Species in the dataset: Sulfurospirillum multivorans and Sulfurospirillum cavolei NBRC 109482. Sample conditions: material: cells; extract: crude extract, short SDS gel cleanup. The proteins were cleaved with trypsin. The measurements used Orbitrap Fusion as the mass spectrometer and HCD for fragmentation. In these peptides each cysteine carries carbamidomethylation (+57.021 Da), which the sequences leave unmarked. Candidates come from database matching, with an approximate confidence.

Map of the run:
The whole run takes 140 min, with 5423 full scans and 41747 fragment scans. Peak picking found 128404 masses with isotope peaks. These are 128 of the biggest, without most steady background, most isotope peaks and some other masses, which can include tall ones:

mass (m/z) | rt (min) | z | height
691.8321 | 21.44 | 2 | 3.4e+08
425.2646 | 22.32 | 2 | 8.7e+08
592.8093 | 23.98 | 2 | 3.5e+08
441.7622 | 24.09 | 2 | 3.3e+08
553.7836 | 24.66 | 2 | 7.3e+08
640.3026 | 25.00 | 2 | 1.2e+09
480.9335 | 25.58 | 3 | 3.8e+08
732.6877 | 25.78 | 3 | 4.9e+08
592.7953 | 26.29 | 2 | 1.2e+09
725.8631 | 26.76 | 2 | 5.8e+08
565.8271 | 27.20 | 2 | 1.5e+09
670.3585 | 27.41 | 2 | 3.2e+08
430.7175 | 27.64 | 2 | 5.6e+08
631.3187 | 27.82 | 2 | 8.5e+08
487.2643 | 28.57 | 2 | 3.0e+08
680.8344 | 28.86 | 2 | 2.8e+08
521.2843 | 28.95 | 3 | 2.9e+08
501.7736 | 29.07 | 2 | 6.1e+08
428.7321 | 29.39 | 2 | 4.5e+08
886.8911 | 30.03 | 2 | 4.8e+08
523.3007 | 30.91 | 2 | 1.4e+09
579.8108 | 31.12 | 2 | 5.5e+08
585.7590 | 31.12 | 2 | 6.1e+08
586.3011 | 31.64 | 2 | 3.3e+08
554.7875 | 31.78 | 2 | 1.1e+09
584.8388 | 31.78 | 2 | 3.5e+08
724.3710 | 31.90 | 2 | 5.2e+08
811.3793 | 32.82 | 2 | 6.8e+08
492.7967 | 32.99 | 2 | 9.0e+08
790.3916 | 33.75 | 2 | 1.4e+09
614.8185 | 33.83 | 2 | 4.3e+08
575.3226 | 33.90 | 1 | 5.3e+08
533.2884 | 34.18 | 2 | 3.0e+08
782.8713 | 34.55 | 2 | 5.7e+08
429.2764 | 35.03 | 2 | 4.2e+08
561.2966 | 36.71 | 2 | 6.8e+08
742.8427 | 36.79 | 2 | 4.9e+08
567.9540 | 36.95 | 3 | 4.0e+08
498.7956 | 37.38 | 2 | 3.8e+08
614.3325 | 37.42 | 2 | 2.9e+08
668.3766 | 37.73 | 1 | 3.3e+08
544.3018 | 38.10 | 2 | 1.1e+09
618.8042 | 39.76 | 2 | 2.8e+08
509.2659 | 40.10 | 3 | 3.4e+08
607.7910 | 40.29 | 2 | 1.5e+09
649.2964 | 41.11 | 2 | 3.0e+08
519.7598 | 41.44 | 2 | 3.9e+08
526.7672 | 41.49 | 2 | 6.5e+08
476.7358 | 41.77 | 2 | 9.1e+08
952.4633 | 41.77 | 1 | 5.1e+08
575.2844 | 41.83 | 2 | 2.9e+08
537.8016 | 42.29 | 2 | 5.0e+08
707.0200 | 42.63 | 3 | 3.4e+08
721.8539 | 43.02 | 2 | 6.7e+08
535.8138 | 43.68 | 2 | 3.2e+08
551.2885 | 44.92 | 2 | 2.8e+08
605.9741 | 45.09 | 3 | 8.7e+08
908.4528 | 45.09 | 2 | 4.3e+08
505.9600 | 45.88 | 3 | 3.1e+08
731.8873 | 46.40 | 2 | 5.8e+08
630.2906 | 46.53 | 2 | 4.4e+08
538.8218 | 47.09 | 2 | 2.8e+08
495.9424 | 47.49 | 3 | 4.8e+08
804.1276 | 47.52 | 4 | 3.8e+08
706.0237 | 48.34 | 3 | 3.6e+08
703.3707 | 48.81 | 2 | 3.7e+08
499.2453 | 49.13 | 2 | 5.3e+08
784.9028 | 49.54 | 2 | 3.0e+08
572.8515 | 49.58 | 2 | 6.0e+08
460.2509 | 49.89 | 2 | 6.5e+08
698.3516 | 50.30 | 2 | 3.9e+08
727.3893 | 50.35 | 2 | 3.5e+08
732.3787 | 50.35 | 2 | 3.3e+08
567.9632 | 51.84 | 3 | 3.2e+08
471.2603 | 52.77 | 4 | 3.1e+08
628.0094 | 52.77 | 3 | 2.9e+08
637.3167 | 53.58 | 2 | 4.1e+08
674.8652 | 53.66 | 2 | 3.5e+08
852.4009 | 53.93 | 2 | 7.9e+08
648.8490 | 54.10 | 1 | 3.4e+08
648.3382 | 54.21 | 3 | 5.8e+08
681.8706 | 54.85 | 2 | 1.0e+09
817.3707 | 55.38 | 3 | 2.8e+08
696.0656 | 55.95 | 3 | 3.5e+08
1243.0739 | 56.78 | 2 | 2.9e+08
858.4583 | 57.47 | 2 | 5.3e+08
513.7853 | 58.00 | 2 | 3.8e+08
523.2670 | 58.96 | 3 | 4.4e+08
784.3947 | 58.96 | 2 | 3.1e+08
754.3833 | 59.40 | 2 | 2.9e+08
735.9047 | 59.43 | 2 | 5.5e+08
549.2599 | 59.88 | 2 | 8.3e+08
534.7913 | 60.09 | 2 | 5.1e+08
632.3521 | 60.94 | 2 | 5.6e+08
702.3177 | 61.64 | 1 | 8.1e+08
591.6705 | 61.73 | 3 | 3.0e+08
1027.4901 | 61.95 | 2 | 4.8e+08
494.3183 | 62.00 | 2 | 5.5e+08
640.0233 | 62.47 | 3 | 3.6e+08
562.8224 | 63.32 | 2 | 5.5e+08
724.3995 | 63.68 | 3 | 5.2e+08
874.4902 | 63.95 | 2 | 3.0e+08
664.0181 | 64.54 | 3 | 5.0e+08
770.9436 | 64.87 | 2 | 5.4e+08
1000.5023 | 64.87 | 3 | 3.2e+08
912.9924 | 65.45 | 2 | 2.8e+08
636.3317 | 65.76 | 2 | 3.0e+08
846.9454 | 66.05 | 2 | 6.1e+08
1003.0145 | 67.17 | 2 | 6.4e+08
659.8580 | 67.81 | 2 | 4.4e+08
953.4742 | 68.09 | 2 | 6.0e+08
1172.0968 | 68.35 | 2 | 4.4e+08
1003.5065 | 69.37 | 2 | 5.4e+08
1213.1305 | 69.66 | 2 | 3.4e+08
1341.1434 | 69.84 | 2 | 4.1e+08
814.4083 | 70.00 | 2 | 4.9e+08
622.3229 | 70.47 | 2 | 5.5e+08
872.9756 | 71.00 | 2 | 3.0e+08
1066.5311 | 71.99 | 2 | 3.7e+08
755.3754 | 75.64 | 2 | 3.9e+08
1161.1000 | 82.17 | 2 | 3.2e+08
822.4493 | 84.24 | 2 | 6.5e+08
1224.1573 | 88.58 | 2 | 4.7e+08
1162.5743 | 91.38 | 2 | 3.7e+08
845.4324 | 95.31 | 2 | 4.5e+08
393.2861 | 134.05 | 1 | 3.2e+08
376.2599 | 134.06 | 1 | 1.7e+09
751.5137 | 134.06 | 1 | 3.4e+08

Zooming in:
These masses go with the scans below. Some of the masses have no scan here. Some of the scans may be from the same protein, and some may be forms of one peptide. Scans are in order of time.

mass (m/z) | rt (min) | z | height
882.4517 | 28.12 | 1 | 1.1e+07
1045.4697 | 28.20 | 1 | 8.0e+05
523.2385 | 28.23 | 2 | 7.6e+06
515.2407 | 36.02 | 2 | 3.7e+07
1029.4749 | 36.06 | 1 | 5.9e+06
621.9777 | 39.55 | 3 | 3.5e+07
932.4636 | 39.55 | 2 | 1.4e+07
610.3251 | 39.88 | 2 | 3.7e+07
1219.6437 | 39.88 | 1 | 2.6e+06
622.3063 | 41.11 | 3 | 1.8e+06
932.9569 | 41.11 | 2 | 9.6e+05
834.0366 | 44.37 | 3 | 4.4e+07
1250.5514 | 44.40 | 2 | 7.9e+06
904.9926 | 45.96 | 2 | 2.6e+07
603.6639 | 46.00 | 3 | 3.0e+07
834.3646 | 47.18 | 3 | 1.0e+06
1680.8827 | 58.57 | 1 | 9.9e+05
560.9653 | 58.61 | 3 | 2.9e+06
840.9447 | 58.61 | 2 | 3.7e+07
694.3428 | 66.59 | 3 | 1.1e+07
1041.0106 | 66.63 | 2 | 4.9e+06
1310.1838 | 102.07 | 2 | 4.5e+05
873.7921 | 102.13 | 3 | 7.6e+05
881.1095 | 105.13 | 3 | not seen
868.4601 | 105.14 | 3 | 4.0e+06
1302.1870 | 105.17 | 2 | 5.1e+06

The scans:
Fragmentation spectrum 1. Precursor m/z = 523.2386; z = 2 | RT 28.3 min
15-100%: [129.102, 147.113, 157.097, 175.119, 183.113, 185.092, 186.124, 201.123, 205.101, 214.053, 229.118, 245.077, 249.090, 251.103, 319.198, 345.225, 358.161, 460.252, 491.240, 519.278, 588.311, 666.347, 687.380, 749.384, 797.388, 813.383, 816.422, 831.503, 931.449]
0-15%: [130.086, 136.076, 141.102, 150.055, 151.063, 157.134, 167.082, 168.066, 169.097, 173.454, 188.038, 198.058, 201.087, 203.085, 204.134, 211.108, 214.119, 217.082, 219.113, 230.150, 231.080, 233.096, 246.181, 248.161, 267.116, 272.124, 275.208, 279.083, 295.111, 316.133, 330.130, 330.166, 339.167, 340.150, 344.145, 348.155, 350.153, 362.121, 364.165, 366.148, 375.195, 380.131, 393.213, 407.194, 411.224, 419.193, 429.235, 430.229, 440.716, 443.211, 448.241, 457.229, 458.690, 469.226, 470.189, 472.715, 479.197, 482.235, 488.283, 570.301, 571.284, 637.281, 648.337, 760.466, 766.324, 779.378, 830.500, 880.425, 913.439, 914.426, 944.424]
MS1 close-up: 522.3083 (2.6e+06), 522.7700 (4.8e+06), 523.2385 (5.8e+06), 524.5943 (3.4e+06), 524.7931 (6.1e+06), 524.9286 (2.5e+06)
Labelled peaks:
mz,ion
797.388,y7
666.347,y6
249.090,b2
519.278,y5
129.102,y1-H2O
147.113,y1
319.198,y3
491.240,p-CH4SO(2+)
185.092,b2-CH4SO
248.161,y2
448.241,y4
130.086,y1-NH3
380.131,b3
440.716,y8-CH4SO(2+)
472.715,y8(2+)
944.424,y8
880.425,y8-CH4SO
231.080,b2-H2O
272.124,int. AEA
348.155,int. FAE
316.133,b3-CH4SO
430.229,y4-H2O
779.378,y7-H2O
419.193,int. FAEA
230.150,y2-H2O
479.197,int. MFAE
350.153,int. MFA
648.337,y6-H2O
362.121,b3-H2O
Putative peptide: TM(+15.99)MFAEATK
Chance of being right: 0.90
Other possibilities: TMM(+15.99)FAEATK 0.10
Same sequence; the site is what is uncertain.

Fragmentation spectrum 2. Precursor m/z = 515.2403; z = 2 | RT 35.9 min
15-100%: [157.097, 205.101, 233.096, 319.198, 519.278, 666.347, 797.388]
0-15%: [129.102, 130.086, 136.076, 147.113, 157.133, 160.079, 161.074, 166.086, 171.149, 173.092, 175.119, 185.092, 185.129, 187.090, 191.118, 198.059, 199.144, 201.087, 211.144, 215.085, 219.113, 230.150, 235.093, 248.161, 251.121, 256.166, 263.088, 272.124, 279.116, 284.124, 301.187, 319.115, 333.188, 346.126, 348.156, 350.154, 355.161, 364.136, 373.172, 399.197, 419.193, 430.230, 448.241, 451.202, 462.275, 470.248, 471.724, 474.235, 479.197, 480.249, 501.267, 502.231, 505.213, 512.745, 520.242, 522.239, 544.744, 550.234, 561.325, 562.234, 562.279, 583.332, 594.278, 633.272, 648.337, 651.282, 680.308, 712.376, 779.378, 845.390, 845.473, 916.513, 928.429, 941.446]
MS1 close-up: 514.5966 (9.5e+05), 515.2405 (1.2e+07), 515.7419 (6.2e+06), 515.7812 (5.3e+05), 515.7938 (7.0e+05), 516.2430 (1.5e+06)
Relative to scan 1, the neutral mass is about 16.00 Da lighter. Recurring here: that scan's y1, y2, y3, y4, y5, y6 and y7. Shifted by that mass: that scan's b2 to 233.096, b3 to 364.136, y8 to 928.429.
Labelled peaks:
mz,ion
205.101,a2
797.388,y7
666.347,y6
233.096,b2
519.278,y5
319.198,y3
129.102,y1-H2O
248.161,y2
448.241,y4
251.121,int. MF-CO
147.113,y1
350.154,int. MFA
279.116,int. MF
272.124,int. AEA
479.197,int. MFAE
419.193,int. FAEA
348.156,int. FAE
928.429,y8
779.378,y7-H2O
235.093,int. MM-CO
201.087,int. AE
430.230,y4-H2O
219.113,int. FA
364.136,b3
130.086,y1-NH3
230.150,y2-H2O
263.088,int. MM
648.337,y6-H2O
373.172,int. AEAT
301.187,y3-H2O
346.126,b3-H2O
501.267,y5-H2O
191.118,int. FA-CO
173.092,int. AT
215.085,b2-H2O
399.197,y7(2+)
Putative peptide: TMMFAEATK
Chance of being right: 0.99

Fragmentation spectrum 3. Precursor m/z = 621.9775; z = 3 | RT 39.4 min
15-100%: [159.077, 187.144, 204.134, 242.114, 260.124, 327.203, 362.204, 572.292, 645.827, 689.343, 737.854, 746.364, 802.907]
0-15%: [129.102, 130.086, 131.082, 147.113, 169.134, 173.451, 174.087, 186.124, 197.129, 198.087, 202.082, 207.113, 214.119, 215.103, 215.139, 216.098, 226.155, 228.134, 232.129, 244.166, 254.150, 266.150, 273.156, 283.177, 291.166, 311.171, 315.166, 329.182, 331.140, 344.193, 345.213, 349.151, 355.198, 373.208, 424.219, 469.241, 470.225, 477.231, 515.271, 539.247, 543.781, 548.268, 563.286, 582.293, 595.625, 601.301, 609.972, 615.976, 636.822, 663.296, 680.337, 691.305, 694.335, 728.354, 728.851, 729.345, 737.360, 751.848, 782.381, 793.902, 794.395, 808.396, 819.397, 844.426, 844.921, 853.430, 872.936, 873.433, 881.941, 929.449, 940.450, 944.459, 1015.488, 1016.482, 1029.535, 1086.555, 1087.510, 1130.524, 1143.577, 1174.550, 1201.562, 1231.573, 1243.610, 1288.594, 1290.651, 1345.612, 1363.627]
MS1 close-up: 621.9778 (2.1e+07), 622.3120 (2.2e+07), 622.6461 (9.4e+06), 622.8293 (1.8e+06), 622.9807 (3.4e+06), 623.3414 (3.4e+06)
Labelled peaks:
mz,ion
746.364,y15(2+)
689.343,y14(2+)
645.827,y13(2+)
802.907,y16(2+)
260.124,b3
572.292,y12(2+)
362.204,y4
159.077,b2
242.114,b3-H2O
187.144,int. TI-CO
737.854,y15-NH3(2+)
204.134,y2
291.166,y3
853.430,y17(2+)
129.102,y1-H2O
147.113,y1
737.360,y15-H2O(2+)
1143.577,y12
131.082,a2
355.198,b4-H2O
881.941,y18(2+)
548.268,y6
543.781,y11(2+)
615.976,p-H2O(3+)
794.395,y16-NH3(2+)
215.139,int. TI
130.086,y1-NH3
202.082,int. NS
197.129,int. TI-H2O
232.129,a3
186.124,y2-H2O
228.134,int. IN
563.286,y12-H2O(2+)
680.337,y14-H2O(2+)
216.098,int. ASG
345.213,a4
1029.535,y10
1086.555,y11
477.231,y5
515.271,y10(2+)
349.151,int. NSF
819.397,y8
469.241,b5-H2O
311.171,int. TIN-H2O
873.433,y18-NH3(2+)
174.087,int. NS-CO
663.296,y7
329.182,int. TIN
793.902,y16-H2O(2+)
1290.651,y13
344.193,y4-H2O
331.140,int. NSF-H2O
844.921,y17-NH3(2+)
198.087,int. ASG-H2O
470.225,b5-NH3
315.166,int. INS
273.156,y3-H2O
373.208,b4
872.936,y18-H2O(2+)
844.426,y17-H2O(2+)
636.822,y13-H2O(2+)
Putative peptide: TGTINSFGGPIRDADASGK
Chance of being right: 0.99

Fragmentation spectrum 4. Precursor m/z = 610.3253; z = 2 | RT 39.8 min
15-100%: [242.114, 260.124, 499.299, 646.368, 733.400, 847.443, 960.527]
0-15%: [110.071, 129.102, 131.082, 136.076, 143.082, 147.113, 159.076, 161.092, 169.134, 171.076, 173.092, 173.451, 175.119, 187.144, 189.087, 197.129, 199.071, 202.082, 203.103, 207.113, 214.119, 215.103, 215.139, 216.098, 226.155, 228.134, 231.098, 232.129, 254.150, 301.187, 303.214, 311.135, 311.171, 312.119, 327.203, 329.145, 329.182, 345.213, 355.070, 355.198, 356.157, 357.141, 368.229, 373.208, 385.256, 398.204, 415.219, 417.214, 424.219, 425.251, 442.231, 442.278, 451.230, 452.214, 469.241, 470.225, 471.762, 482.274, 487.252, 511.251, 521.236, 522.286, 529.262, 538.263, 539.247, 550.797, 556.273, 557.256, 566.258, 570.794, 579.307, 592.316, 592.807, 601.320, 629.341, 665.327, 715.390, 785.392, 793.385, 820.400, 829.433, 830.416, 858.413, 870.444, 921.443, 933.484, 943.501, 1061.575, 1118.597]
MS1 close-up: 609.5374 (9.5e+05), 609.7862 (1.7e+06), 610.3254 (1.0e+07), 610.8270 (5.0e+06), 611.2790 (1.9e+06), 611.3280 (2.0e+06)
Relative to scan 3, this peptide measures about 644.27 Da lighter. Shared peaks include scan 3's b2, b3 and b4. Shifted by that mass: that scan's y8 to 175.119 (y1 here), y10 to 385.256 (y3 here), y11 to 442.278 (y4 here), y12 to 499.299 (y5 here), y13 to 646.368 (y6 here).
Labelled peaks:
mz,ion
847.443,y8
733.400,y7
499.299,y5
646.368,y6
260.124,b3
960.527,y9
242.114,b3-H2O
187.144,int. TI-CO
159.076,b2
175.119,y1
355.198,b4-H2O
830.416,y8-NH3
442.278,y4
601.320,p-H2O(2+)
829.433,y8-H2O
215.139,int. TI
345.213,a4
1061.575,y10
232.129,a3
385.256,y3
943.501,y9-NH3
131.082,a2
522.286,y10-H2O(2+)
469.241,b5-H2O
228.134,int. IN
197.129,int. TI-H2O
470.225,b5-NH3
329.182,int. TIN
1118.597,y11
373.208,b4
311.171,int. TIN-H2O
368.229,y3-NH3
715.390,y7-H2O
202.082,int. NS
556.273,b6-H2O
487.252,b5
482.274,y5-NH3
550.797,y11-H2O(2+)
471.762,y9-H2O(2+)
415.219,y8-H2O(2+)
557.256,b6-NH3
425.251,y4-NH3
629.341,y6-NH3
Putative peptide: TGTINSFGGPIR
Chance of being right: 0.99

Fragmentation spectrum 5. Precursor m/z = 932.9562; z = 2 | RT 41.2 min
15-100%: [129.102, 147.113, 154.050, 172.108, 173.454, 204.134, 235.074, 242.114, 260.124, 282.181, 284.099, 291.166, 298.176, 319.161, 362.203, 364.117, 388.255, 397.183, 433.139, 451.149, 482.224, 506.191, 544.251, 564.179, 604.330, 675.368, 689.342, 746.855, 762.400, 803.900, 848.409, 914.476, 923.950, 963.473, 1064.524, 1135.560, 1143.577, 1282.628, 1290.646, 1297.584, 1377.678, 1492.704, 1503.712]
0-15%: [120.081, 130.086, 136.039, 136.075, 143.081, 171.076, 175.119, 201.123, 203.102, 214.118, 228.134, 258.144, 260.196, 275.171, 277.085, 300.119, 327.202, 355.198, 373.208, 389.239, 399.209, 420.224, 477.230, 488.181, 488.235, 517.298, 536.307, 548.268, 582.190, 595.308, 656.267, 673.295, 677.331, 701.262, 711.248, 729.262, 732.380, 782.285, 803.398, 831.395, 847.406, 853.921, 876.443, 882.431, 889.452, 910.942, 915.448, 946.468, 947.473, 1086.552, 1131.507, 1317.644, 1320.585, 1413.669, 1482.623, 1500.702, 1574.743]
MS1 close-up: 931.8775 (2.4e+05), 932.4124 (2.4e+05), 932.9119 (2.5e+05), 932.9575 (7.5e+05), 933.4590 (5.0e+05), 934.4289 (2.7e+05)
Compared with scan 3, this peptide measures about 0.99 Da heavier. Shared peaks include scan 3's y3, y4, y5, y6, y11, y12, y13 and y14(2+). Moved by the same mass, divided by the ion's charge: that scan's y15(2+) to 746.855, y16(2+) to 803.398, y17(2+) to 853.921, y18(2+) to 882.431.
Labelled peaks:
mz,ion
689.342,y14(2+)
746.855,y15(2+)
923.950,p-H2O(2+)
362.203,y4
204.134,y2
1492.704,y15
129.102,y1-H2O
260.124,b3
291.166,y3
1143.577,y12
914.476,y9-H2O
1377.678,y14
147.113,y1
242.114,b3-H2O
1503.712,b15
1290.646,y13
803.900,y16(2+) 13C
803.398,y16(2+)
853.921,y17(2+)
355.198,b4-H2O
488.235,b5
120.081,imm(F)
915.448,y9-NH3
882.431,y18(2+)
1317.644,b13
477.230,y5
1086.552,y11
548.268,y6
130.086,y1-NH3
831.395,b17(2+)
373.208,b4
1574.743,b16
Putative peptide: TGTIN(+0.98)SFGGPIRDADASGK
Chance of being right: 0.99

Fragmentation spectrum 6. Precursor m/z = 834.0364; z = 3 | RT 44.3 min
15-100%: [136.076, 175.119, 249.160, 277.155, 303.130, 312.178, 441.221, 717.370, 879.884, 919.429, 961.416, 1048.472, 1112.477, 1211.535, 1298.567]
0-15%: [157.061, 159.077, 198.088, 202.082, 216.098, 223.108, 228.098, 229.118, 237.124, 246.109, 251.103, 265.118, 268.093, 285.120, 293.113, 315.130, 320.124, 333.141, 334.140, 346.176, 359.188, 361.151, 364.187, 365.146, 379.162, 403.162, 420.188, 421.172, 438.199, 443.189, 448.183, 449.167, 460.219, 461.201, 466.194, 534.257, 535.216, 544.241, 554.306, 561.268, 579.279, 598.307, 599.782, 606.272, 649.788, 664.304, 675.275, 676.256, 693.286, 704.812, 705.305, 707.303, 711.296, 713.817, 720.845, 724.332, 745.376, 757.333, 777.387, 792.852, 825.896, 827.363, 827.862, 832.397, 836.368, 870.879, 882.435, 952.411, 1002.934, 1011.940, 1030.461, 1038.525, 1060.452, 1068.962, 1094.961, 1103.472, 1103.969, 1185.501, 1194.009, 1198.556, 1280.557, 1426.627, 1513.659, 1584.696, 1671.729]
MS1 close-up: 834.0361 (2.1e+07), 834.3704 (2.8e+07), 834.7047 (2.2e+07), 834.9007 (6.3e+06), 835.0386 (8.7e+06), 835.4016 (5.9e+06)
Labelled peaks:
mz,ion
249.160,a2
136.076,imm(Y)
919.429,y7
277.155,b2
312.178,y2
441.221,y3
1048.472,y8
717.370,y5
879.884,y15(2+)
1298.567,y10
1112.477,y19(2+)
175.119,y1
1211.535,y9
303.130,int. SNT
961.416,y16(2+)
554.306,y4
285.120,int. SNT-H2O
832.397,y6
216.098,int. NT
202.082,int. SN
836.368,y14(2+)
251.103,int. YS
1513.659,y12
1103.969,y19-NH3(2+)
757.333,y12(2+)
1011.940,y17(2+)
364.187,b3
223.108,int. YS-CO
792.852,y13(2+)
466.194,int. YSNT
1426.627,y11
460.219,y7(2+)
1103.472,y19-H2O(2+)
265.118,int. TY
561.268,b5-H2O
1068.962,y18(2+)
237.124,int. TY-CO
579.279,b5
870.879,y15-H2O(2+)
228.098,int. SSA-H2O
198.088,int. NT-H2O
649.788,y10(2+)
952.411,y16-H2O(2+)
705.305,y11-NH3(2+)
1002.934,y17-H2O(2+)
1030.461,y8-H2O
1584.696,y13
461.201,b4-NH3
346.176,b3-H2O
606.272,y9(2+)
1060.452,y18-NH3(2+)
1194.009,y20(2+)
724.332,b6-H2O
713.817,y11(2+)
827.862,y14-NH3(2+)
293.113,int. YE
359.188,y5(2+)
1671.729,y14
333.141,int. SSAS
379.162,int. NTY
365.146,int. YSN
159.077,int. SA
361.151,int. NTY-H2O
246.109,int. SSA
1185.501,b11-NH3
704.812,y11-H2O(2+)
1280.557,y10-H2O
827.363,y14-H2O(2+)
Putative peptide: LYSNTYSSASQSYESDYIEHR
Chance of being right: 0.99
Probably mixed in: DLLECGVHFGHQTR, 2+, precursor 834.90. Ions: b2 229.118, y5 598.307, y6 745.376, y7 882.435, y9 1038.525, y10 1198.556

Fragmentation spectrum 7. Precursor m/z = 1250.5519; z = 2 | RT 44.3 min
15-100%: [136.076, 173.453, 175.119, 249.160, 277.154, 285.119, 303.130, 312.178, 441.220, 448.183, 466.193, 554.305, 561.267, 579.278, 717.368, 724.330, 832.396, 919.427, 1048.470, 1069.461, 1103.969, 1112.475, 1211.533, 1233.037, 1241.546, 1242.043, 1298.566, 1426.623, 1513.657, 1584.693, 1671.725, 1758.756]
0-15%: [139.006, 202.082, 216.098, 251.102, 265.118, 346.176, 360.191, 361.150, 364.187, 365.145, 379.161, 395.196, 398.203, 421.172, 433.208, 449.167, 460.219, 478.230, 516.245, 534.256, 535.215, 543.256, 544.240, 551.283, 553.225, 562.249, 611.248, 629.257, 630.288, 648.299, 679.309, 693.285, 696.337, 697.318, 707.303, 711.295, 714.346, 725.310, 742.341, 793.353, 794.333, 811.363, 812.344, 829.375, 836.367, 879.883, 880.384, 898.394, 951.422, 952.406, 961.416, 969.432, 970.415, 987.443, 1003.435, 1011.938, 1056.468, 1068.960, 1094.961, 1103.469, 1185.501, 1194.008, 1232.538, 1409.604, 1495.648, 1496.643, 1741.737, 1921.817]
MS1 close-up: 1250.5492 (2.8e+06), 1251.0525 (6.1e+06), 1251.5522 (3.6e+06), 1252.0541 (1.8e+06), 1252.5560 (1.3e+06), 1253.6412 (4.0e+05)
The same neutral mass as scan 6, in a different charge state and at about the same time. Recurring here: that scan's y14, y14(2+), y15(2+), y16(2+), y17(2+), y18(2+), y19(2+) and y20(2+).
Labelled peaks:
mz,ion
312.178,y2
441.220,y3
717.368,y5
1298.566,y10
1242.043,p-NH3(2+)
919.427,y7
1513.657,y12
175.119,y1
1048.470,y8
1758.756,y15
1211.533,y9
554.305,y4
249.160,a2
1241.546,p-H2O(2+)
1112.475,y19(2+)
1671.725,y14
277.154,b2
136.076,imm(Y)
561.267,b5-H2O
1426.623,y11
303.130,int. SNT
579.278,b5
1584.693,y13
832.396,y6
285.119,int. SNT-H2O
466.193,int. YSNT
724.330,b6-H2O
1069.461,y18(2+) 13C
1103.969,y19-NH3(2+)
216.098,int. NT
961.416,y16(2+)
880.384,y15(2+) 13C
1011.938,y17(2+)
1068.960,y18(2+)
1921.817,y16
742.341,b6
364.187,b3
725.310,b6-NH3
202.082,int. SN
1409.604,y11-NH3
1194.008,y20(2+)
969.432,b9-H2O
879.883,y15(2+)
811.363,b7-H2O
1185.501,b11-NH3
952.406,y16-H2O(2+)
812.344,b7-NH3
551.283,a5
460.219,b4-H2O
478.230,b4
714.346,a6
562.249,b5-NH3
987.443,b9
1496.643,y12-NH3
1103.469,y19-H2O(2+)
829.375,b7
970.415,b9-NH3
898.394,b8-H2O
251.102,int. YS
365.145,int. YSN
361.150,int. NTY-H2O
346.176,b3-H2O
1741.737,y15-NH3
836.367,y14(2+)
1495.648,y12-H2O
265.118,int. TY
379.161,int. NTY
1056.468,b10-H2O
543.256,int. YIEH
Putative peptide: LYSNTYSSASQSYESDYIEHR
Chance of being right: 0.99

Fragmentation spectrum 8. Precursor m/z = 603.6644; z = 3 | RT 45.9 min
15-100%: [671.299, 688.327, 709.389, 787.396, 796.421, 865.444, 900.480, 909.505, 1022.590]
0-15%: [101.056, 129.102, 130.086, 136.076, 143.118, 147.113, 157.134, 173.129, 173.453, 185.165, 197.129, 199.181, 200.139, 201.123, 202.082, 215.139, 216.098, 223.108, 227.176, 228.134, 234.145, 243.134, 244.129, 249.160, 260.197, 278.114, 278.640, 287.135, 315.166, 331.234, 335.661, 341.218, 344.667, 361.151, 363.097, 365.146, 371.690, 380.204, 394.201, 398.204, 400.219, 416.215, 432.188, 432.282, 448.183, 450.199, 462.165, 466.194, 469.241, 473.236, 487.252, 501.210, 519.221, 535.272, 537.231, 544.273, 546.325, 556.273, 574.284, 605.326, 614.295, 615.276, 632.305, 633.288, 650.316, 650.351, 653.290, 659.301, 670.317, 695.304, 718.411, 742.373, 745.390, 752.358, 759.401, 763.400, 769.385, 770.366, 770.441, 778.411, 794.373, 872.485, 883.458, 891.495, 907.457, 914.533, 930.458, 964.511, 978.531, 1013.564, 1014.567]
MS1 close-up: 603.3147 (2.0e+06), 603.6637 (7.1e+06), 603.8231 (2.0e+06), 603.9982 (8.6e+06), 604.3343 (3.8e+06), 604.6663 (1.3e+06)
Labelled peaks:
mz,ion
787.396,b8
909.505,y8
796.421,y7
688.327,b7
900.480,b9
709.389,y6
1022.590,y9
671.299,b7-NH3
546.325,y5
147.113,y1
136.076,imm(Y)
129.102,y1-H2O
759.401,a8
769.385,b8-H2O
487.252,b5
432.282,y4
394.201,b8(2+)
670.317,b7-H2O
331.234,y3
770.366,b8-NH3
574.284,b6
260.197,y2
199.181,int. IL-CO
335.661,b7-H2O(2+)
891.495,y8-H2O
556.273,b6-H2O
778.411,y7-H2O
201.123,int. LS
216.098,int. NT
130.086,y1-NH3
173.129,int. LS-CO
469.241,b5-H2O
344.667,b7(2+)
287.135,int. NTA
227.176,int. IL
883.458,b9-NH3
466.194,int. SYNT
416.215,b4
202.082,int. SN
244.129,b2
315.166,b3
450.199,int. YNTA
365.146,int. SYN
400.219,int. NTAI
398.204,b4-H2O
278.114,int. YN
872.485,a9
278.640,b6-H2O(2+)
1013.564,b10
Putative peptide: KDATASNVILSYNTAIK
Chance of being right: 0.99

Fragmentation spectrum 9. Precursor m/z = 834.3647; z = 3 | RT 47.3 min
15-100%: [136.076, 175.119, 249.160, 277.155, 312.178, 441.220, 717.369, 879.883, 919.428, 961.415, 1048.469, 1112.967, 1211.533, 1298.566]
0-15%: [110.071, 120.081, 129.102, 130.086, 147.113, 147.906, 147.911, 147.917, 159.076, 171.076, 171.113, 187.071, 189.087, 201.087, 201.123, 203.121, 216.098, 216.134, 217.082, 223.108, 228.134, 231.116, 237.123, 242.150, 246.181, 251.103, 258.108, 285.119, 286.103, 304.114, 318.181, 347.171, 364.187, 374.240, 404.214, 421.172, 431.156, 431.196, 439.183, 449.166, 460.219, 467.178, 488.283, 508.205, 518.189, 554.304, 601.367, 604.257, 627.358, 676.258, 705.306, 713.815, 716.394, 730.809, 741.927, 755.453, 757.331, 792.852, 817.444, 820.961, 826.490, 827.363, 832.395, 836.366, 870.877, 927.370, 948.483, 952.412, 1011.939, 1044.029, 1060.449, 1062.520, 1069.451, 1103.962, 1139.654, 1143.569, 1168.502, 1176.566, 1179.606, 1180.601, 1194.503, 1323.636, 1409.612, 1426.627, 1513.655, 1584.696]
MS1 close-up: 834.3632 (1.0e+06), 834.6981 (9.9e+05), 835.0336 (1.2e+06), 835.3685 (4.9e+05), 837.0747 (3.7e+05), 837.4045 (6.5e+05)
Against scan 7, the neutral mass is about 0.98 Da heavier. The peaks in common include that scan's y10, y11, y12, y13, y14(2+), y15(2+), y16(2+) and y17(2+). Moved by the same mass, divided by the ion's charge: that scan's y18(2+) to 1069.451, y19(2+) to 1112.967, y20(2+) to 1194.503.
Labelled peaks:
mz,ion
136.076,imm(Y)
249.160,a2
1112.967,y19(2+)
919.428,y7
277.155,b2
441.220,y3
1048.469,y8
312.178,y2
717.369,y5
1298.566,y10
175.119,y1
1211.533,y9
879.883,y15(2+)
961.415,y16(2+)
1069.451,y18(2+)
1513.655,y12
554.304,y4
832.395,y6
836.366,y14(2+)
251.103,int. YS
1011.939,y17(2+)
364.187,b3
286.103,int. SN(+0.98)T-H2O
792.852,y13(2+)
304.114,int. SN(+0.98)T
216.098,int. SQ
1103.962,y19-H2O(2+)
757.331,y12(2+)
1426.627,y11
223.108,int. YS-CO
870.877,y15-H2O(2+)
827.363,y14-H2O(2+)
1194.503,y20(2+)
439.183,int. TYSS
1584.696,y13
159.076,int. SA
467.178,int. YSN(+0.98)T
952.412,y16-H2O(2+)
189.087,int. N(+0.98)T-CO
460.219,y7(2+)
705.306,y11-NH3(2+)
110.071,imm(H)
713.815,y11(2+)
217.082,int. N(+0.98)T
508.205,int. QSYE
1060.449,y18-H2O(2+)
Putative peptide: LYSN(+0.98)TYSSASQSYESDYIEHR
Chance of being right: 0.90

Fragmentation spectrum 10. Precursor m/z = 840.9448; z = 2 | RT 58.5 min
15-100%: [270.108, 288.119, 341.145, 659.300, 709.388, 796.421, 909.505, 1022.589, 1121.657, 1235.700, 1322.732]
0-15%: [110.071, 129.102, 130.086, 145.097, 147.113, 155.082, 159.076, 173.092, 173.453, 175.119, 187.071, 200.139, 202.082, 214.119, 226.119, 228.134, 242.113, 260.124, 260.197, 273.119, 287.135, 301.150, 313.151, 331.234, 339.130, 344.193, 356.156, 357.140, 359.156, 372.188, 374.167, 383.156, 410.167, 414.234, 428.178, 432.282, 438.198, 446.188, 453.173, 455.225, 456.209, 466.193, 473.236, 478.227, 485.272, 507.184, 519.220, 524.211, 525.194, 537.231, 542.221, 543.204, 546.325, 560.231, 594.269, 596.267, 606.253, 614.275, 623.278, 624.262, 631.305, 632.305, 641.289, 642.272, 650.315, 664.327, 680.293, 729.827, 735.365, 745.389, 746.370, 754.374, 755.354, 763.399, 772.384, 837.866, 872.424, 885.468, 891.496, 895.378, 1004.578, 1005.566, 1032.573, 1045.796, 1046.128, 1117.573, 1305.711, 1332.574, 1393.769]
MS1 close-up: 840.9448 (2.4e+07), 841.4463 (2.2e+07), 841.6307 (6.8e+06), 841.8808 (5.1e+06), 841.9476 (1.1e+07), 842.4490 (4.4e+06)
Compared with scan 8, the neutral mass is about 128.10 Da lighter. Shared peaks include that scan's y2, y3, y4, y5, y6, y7, y8 and y9. Shifted by that mass: that scan's b3 to 187.071 (b2 here), b4 to 288.119 (b3 here), b5 to 359.156 (b4 here), b6 to 446.188 (b5 here), b7 to 560.231 (b6 here).
Labelled peaks:
mz,ion
1022.589,y9
909.505,y8
796.421,y7
270.108,b3-H2O
659.300,b7
341.145,b4-H2O
1322.732,y12
288.119,b3
1121.657,y10
709.388,y6
1235.700,y11
546.325,y5
641.289,b7-H2O
187.071,b2
642.272,b7-NH3
147.113,y1
432.282,y4
542.221,b6-H2O
428.178,b5-H2O
359.156,b4
129.102,y1-H2O
159.076,a2
331.234,y3
560.231,b6
543.204,b6-NH3
301.150,int. SNV
173.092,int. AT
1393.769,y13
446.188,b5
372.188,int. ASNV
260.197,y2
772.384,b8
260.124,a3
202.082,int. SN
273.119,int. ASN
754.374,b8-H2O
130.086,y1-NH3
214.119,int. NV
755.354,b8-NH3
1004.578,y9-H2O
1305.711,y12-NH3
891.496,y8-H2O
374.167,int. TASN
478.227,int. LSYN
885.468,b9
466.193,int. SYNT
631.305,a7
414.234,int. SNVI
145.097,int. AT-CO
287.135,int. NTA
1005.566,y9-NH3
155.082,int. AT-H2O
Putative peptide: DATASNVILSYNTAIK
Chance of being right: 0.99

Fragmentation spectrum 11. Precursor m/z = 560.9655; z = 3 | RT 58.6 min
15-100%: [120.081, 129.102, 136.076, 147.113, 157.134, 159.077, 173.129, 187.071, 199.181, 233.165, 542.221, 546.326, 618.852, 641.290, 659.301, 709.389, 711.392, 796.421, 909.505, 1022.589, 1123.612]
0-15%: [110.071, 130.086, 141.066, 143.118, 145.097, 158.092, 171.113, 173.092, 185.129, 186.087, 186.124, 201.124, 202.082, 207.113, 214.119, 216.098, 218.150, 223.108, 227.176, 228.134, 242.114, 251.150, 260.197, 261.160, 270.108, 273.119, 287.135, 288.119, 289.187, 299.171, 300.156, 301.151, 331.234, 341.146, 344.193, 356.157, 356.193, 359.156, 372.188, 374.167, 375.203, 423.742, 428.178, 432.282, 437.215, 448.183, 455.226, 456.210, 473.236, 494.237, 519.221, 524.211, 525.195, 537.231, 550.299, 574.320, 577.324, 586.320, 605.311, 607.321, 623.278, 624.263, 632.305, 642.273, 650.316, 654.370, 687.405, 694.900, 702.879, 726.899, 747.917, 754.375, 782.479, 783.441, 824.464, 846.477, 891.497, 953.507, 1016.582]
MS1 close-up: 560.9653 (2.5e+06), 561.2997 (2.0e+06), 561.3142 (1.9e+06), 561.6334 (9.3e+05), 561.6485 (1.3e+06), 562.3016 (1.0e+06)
The same neutral mass as scan 10, in a different charge state and at about the same time. Shared peaks include scan 10's y2, y3, y4, y5, y6, y7, y8 and y9.
Labelled peaks:
mz,ion
909.505,y8
796.421,y7
159.077,a2
659.301,b7
641.290,b7-H2O
709.389,y6
136.076,imm(Y)
187.071,b2
199.181,int. IL-CO
147.113,y1
129.102,y1-H2O
173.129,int. LS-CO
1022.589,y9
542.221,b6-H2O
546.326,y5
157.134,int. AI-CO
341.146,b4-H2O
288.119,b3
270.108,b3-H2O
130.086,y1-NH3
227.176,int. IL
185.129,int. AI
173.092,int. AT
201.124,int. LS
301.151,int. SNV
202.082,int. SN
754.375,b8-H2O
372.188,int. ASNV
432.282,y4
331.234,y3
891.497,y8-H2O
260.197,y2
642.273,b7-NH3
428.178,b5-H2O
273.119,int. ASN
216.098,int. NT
214.119,int. NV
359.156,b4
186.124,int. NV-CO
747.917,y14(2+)
374.167,int. TASN
287.135,int. NTA
145.097,int. AT-CO
Putative peptide: DATASNVILSYNTAIK
Chance of being right: 0.99

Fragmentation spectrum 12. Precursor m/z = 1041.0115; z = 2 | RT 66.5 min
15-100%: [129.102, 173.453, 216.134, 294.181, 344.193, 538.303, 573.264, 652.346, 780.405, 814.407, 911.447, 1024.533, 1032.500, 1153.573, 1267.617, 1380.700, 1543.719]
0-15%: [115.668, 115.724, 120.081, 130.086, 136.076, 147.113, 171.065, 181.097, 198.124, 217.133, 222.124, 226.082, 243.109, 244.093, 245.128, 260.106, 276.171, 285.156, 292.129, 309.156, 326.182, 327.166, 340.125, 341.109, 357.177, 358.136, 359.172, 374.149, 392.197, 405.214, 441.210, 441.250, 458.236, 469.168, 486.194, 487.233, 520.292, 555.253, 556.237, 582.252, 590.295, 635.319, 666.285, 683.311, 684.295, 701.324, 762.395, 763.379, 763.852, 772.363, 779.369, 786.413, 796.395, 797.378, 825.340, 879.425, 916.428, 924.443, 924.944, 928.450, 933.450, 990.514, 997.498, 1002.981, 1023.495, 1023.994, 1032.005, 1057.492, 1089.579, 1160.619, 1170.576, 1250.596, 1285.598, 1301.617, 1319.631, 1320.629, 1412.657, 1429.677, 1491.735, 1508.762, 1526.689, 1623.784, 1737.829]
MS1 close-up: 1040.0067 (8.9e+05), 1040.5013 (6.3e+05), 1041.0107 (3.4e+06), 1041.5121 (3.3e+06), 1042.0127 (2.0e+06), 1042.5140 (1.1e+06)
Labelled peaks:
mz,ion
538.303,y4
294.181,y2
1267.617,y10
652.346,y5
911.447,y7
129.102,y1-H2O
573.264,b5
1032.500,p-NH3(2+)
216.134,b2
1024.533,y8
344.193,b3
780.405,y6
1153.573,y9
1380.700,y11
1543.719,b13
814.407,b7
147.113,y1
1170.576,b10
358.136,int. QND
1508.762,y12
245.128,int. PF
1301.617,b11
326.182,b3-H2O
392.197,int. PFF
1057.492,b9
928.450,b8
1737.829,y14
243.109,int. QN
441.250,y3
701.324,b6
924.944,y15-H2O(2+) 13C
217.133,int. PF-CO
1429.677,b12
120.081,imm(F)
763.379,y6-NH3
458.236,b4
684.295,b6-NH3
772.363,b13(2+)
276.171,y2-H2O
635.319,y5-NH3
797.378,b7-NH3
924.443,y15-H2O(2+)
1623.784,y13
198.124,b2-H2O
1032.005,p-H2O(2+)
1491.735,y12-NH3
357.177,int. DQL
244.093,int. DQ
997.498,y16(2+)
130.086,y1-NH3
374.149,int. MQN
933.450,y15(2+)
359.172,int. NPF
556.237,b5-NH3
1250.596,y10-NH3
486.194,int. QNDQ
441.210,b4-NH3
1526.689,b13-NH3
763.852,b13-NH3(2+)
786.413,a7
683.311,b6-H2O
796.395,b7-H2O
520.292,y4-H2O
1412.657,b12-NH3
555.253,b5-H2O
327.166,b3-NH3
487.233,int. LMQN
260.106,int. MQ
Putative peptide: SKQNDQLNELMQNPFFK
Chance of being right: 0.99

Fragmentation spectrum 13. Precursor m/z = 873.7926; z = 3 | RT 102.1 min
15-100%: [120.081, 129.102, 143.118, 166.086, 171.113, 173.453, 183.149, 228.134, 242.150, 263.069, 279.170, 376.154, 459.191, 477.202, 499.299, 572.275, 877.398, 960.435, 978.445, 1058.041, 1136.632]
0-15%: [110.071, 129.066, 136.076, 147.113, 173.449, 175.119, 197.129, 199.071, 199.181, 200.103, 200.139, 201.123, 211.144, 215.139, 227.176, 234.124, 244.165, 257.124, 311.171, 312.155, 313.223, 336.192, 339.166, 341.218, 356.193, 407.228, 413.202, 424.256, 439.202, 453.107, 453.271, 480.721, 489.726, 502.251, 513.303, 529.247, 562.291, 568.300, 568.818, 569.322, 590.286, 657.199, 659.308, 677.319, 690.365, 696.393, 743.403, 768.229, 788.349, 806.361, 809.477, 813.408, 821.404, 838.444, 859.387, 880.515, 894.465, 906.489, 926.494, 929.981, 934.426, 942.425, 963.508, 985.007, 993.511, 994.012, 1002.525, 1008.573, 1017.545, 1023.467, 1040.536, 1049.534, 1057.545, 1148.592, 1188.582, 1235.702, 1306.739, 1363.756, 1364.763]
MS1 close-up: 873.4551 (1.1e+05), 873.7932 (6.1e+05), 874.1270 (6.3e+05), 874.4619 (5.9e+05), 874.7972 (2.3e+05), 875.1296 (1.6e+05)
Labelled peaks:
mz,ion
166.086,y1
376.154,b3
120.081,imm(F)
459.191,b4-H2O
279.170,y2
960.435,b9-H2O
263.069,b2
978.445,b9
242.150,int. AGL
477.202,b4
877.398,b8
572.275,b5-H2O
228.134,int. VAG
590.286,b5
994.012,b18(2+) 13C
407.228,y4
963.508,y18-NH3(2+)
312.155,b3-CH4SO
696.393,int. PILEDK
806.361,b7
993.511,b18(2+)
788.349,b7-H2O
1188.582,b11
413.202,b4-CH4SO
859.387,b8-H2O
677.319,b6
356.193,int. QQV
562.291,a5
659.308,b6-H2O
1057.545,b19(2+)
568.300,int. PILED
453.271,int. PILE
313.223,int. KIA
341.218,int. VAGL
336.192,y3
199.071,b2-CH4SO
Putative peptide: M(+15.99)DLTLSEATPILEDKIAQQVAGLF
Chance of being right: 0.99

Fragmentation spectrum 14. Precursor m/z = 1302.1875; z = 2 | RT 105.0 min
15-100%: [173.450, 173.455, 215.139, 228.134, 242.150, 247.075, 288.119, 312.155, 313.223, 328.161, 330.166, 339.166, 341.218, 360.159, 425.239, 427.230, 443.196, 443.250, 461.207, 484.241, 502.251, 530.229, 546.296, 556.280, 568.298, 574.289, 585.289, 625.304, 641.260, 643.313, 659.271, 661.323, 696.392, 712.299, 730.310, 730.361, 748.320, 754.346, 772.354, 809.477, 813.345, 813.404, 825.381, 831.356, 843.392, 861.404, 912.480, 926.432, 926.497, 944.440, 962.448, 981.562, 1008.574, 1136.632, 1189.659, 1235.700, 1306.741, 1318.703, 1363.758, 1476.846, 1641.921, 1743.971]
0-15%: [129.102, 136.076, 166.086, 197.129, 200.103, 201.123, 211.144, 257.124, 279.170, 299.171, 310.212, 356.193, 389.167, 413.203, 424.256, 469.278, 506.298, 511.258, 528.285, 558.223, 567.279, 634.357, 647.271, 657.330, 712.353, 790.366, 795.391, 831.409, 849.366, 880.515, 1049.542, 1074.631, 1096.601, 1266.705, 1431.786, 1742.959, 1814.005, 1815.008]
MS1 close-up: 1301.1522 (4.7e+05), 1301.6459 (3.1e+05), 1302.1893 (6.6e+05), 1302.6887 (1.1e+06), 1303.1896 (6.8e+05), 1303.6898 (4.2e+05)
Relative to scan 13, this peptide measures about 16.00 Da lighter. Recurring here: that scan's y1 and y2. Shifted by that mass: that scan's b2 to 247.075, b3 to 360.159, b4 to 461.207, b5 to 574.289, b6 to 661.323.
Labelled peaks:
mz,ion
443.196,b4-H2O
1641.921,y15
461.207,b4
944.440,b9-H2O
556.280,b5-H2O
360.159,b3
962.448,b9
247.075,b2
861.404,b8
574.289,b5
312.155,int. DLT-H2O
843.392,b8-H2O
643.313,b6-H2O
772.354,b7-H2O
228.134,int. VAG
427.230,int. AQQV
546.296,a5
341.218,int. VAGL
313.223,int. KIA
696.392,int. PILEDK
443.250,int. DLTL
330.166,int. DLT
661.323,b6
568.298,int. PILED
328.161,int. AQQ
288.119,int. SEA
1318.703,y12
1189.659,y11
242.150,int. AGL
1743.971,y16 13C
912.480,b17-H2O(2+)
1074.631,y10
790.366,b7
634.357,y6
166.086,y1
1815.008,y17 13C
1742.959,y16
356.193,int. QQV
1431.786,y13
389.167,int. SEAT
506.298,y5
1049.542,b19(2+)
279.170,y2
1814.005,y17
299.171,int. QVA
Putative peptide: MDLTLSEATPILEDKIAQQVAGLF
Chance of being right: 0.99

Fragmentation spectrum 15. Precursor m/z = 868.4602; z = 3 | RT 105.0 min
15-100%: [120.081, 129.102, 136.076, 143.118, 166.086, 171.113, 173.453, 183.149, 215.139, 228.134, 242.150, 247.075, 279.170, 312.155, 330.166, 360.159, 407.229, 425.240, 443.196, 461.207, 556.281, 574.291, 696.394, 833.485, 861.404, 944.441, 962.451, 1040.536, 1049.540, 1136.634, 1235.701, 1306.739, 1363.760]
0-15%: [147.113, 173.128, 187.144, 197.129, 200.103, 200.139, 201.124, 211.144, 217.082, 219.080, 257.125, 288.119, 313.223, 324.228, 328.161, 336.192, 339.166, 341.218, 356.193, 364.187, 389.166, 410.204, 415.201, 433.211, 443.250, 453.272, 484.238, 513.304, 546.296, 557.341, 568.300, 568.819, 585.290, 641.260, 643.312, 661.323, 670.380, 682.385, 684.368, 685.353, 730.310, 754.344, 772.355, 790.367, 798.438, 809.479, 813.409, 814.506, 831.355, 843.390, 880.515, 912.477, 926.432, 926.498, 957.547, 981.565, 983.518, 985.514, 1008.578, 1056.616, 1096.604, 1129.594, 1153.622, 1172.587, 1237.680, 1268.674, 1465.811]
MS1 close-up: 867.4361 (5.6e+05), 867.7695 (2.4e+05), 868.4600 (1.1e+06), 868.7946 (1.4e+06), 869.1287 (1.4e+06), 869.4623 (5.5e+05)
The same neutral mass as scan 14, in a different charge state and at about the same time. Shared peaks include scan 14's b5, b6, b7, b8, b9, b19(2+), y1 and y2.
Labelled peaks:
mz,ion
166.086,y1
120.081,imm(F)
443.196,b4-H2O
279.170,y2
247.075,b2
461.207,b4
360.159,b3
944.441,b9-H2O
242.150,int. AGL
574.291,b5
962.451,b9
556.281,b5-H2O
861.404,b8
312.155,int. DLT-H2O
228.134,int. VAG
1049.540,b19(2+)
330.166,int. DLT
696.394,int. PILEDK
1040.536,b19-H2O(2+)
407.229,y4
389.166,int. SEAT
843.390,b8-H2O
336.192,y3
546.296,a5
443.250,int. DLTL
356.193,int. QQV
772.355,b7-H2O
328.161,int. AQQ
790.367,b7
661.323,b6
1172.587,b11
985.514,b18(2+)
288.119,int. SEA
643.312,b6-H2O
341.218,int. VAGL
912.477,b17-H2O(2+)
313.223,int. KIA
324.228,int. PIL
433.211,a4
568.300,int. PILED
453.272,int. PILE
219.080,a2
Putative peptide: MDLTLSEATPILEDKIAQQVAGLF
Chance of being right: 0.99

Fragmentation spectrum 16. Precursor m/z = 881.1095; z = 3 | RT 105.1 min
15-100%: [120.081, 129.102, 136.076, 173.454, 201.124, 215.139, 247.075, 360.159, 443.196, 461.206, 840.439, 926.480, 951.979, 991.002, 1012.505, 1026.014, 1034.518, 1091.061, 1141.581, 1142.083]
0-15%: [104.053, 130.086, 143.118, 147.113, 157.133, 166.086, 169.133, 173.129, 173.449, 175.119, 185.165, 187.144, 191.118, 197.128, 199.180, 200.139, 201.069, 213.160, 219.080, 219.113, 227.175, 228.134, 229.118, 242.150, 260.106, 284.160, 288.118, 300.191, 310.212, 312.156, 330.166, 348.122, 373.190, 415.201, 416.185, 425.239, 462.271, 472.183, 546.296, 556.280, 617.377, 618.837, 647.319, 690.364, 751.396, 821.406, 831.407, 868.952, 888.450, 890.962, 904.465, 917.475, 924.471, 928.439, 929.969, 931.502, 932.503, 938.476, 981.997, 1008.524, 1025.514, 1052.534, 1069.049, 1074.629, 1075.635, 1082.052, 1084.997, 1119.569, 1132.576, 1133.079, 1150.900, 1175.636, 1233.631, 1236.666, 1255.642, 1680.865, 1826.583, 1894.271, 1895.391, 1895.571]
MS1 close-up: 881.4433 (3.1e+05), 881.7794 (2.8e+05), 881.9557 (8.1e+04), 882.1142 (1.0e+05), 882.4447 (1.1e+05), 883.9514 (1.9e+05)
Labelled peaks:
mz,ion
1034.518,y19(2+)
247.075,b2
1091.061,y20(2+)
1142.083,y21(2+) 13C
360.159,b3
443.196,b4-H2O
840.439,y15(2+)
926.480,y17(2+)
1026.014,y19-H2O(2+) 13C
461.206,b4
120.081,imm(F)
991.002,y18(2+)
215.139,int. LT
201.124,int. LS
1141.581,y21(2+)
312.156,int. DLT-H2O
1025.514,y19-H2O(2+)
197.128,int. LT-H2O
330.166,int. DLT
219.080,a2
187.144,int. LT-CO
173.129,int. LS-CO
104.053,imm(M)
890.962,y16(2+)
1133.079,y21-NH3(2+)
981.997,y18-H2O(2+)
229.118,int. DL
556.280,b5-H2O
1255.642,y23(2+)
1082.052,y20-H2O(2+)
228.134,int. QV
166.086,y1
1132.576,y21-H2O(2+)
242.150,int. AGL
917.475,y17-H2O(2+)
288.118,int. SEA
227.175,int. IL
199.180,int. IL-CO
1075.635,y10 13C
200.139,int. QV-CO
1074.629,y10
Putative peptide: MDLTLSEATPILEDKIAQQVAGLF and a calcium ion in place of two protons (+37.947 Da), position not fixed by the fragments
Chance of being right: 0.40
Other possibilities: other 0.60

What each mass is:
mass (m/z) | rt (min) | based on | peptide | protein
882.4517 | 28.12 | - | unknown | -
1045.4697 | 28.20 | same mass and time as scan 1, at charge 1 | TM(+15.99)MFAEATK (site uncertain) | TraT complement resistance protein (A0AA86ALC8)
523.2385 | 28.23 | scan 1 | TM(+15.99)MFAEATK (site uncertain) | TraT complement resistance protein (A0AA86ALC8)
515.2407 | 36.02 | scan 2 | TMMFAEATK | TraT complement resistance protein (A0AA86ALC8)
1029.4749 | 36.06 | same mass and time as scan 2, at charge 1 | TMMFAEATK | TraT complement resistance protein (A0AA86ALC8)
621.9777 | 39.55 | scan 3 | TGTINSFGGPIRDADASGK | TraT complement resistance protein (A0AA86ALC8)
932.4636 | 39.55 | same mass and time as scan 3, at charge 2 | TGTINSFGGPIRDADASGK | TraT complement resistance protein (A0AA86ALC8)
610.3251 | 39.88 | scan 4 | TGTINSFGGPIR | TraT complement resistance protein (A0AA86ALC8)
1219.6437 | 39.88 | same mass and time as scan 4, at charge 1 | TGTINSFGGPIR | TraT complement resistance protein (A0AA86ALC8)
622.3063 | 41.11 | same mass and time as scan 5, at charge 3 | TGTIN(+0.98)SFGGPIRDADASGK | TraT complement resistance protein (A0AA86ALC8)
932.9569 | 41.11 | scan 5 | TGTIN(+0.98)SFGGPIRDADASGK | TraT complement resistance protein (A0AA86ALC8)
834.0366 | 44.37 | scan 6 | LYSNTYSSASQSYESDYIEHR | TraT complement resistance protein (A0AA86ALC8)
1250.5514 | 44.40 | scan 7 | LYSNTYSSASQSYESDYIEHR | TraT complement resistance protein (A0AA86ALC8)
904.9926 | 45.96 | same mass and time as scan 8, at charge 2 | KDATASNVILSYNTAIK | Periplasmic serine endoprotease (A0AA86ALV4)
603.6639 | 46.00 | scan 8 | KDATASNVILSYNTAIK | Periplasmic serine endoprotease (A0AA86ALV4)
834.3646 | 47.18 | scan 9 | LYSN(+0.98)TYSSASQSYESDYIEHR | TraT complement resistance protein (A0AA86ALC8)
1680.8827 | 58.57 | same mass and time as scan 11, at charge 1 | DATASNVILSYNTAIK | Periplasmic serine endoprotease (A0AA86ALV4)
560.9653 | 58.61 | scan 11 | DATASNVILSYNTAIK | Periplasmic serine endoprotease (A0AA86ALV4)
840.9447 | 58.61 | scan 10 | DATASNVILSYNTAIK | Periplasmic serine endoprotease (A0AA86ALV4)
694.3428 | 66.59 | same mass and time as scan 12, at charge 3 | SKQNDQLNELMQNPFFK | Periplasmic serine endoprotease (A0AA86ALV4)
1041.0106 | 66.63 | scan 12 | SKQNDQLNELMQNPFFK | Periplasmic serine endoprotease (A0AA86ALV4)
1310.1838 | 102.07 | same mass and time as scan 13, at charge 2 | M(+15.99)DLTLSEATPILEDKIAQQVAGLF | TraT complement resistance protein (A0AA86ALC8)
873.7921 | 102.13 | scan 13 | M(+15.99)DLTLSEATPILEDKIAQQVAGLF | TraT complement resistance protein (A0AA86ALC8)
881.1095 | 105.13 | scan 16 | MDLTLSEATPILEDKIAQQVAGLF with a calcium ion in place of two protons (+37.947 Da) (unlocalised) (only a guess) | TraT complement resistance protein (A0AA86ALC8), if the peptide is right
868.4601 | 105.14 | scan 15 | MDLTLSEATPILEDKIAQQVAGLF | TraT complement resistance protein (A0AA86ALC8)
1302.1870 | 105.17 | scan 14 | MDLTLSEATPILEDKIAQQVAGLF | TraT complement resistance protein (A0AA86ALC8)

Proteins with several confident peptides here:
- Scans 1, 2, 3, 4, 5, 6, 7, 9, 13, 14 and 15: 5 peptides of TraT complement resistance protein (SMUL_0356, A0AA86ALC8). These scans cover residues 184-256 of its 256 residues. Scan 16 may belong here too.
- Scans 8, 10, 11 and 12: 3 peptides of Periplasmic serine endoprotease (SMUL_1965, A0AA86ALV4). These scans cover residues 32-48 and 63-79 of its 473 residues.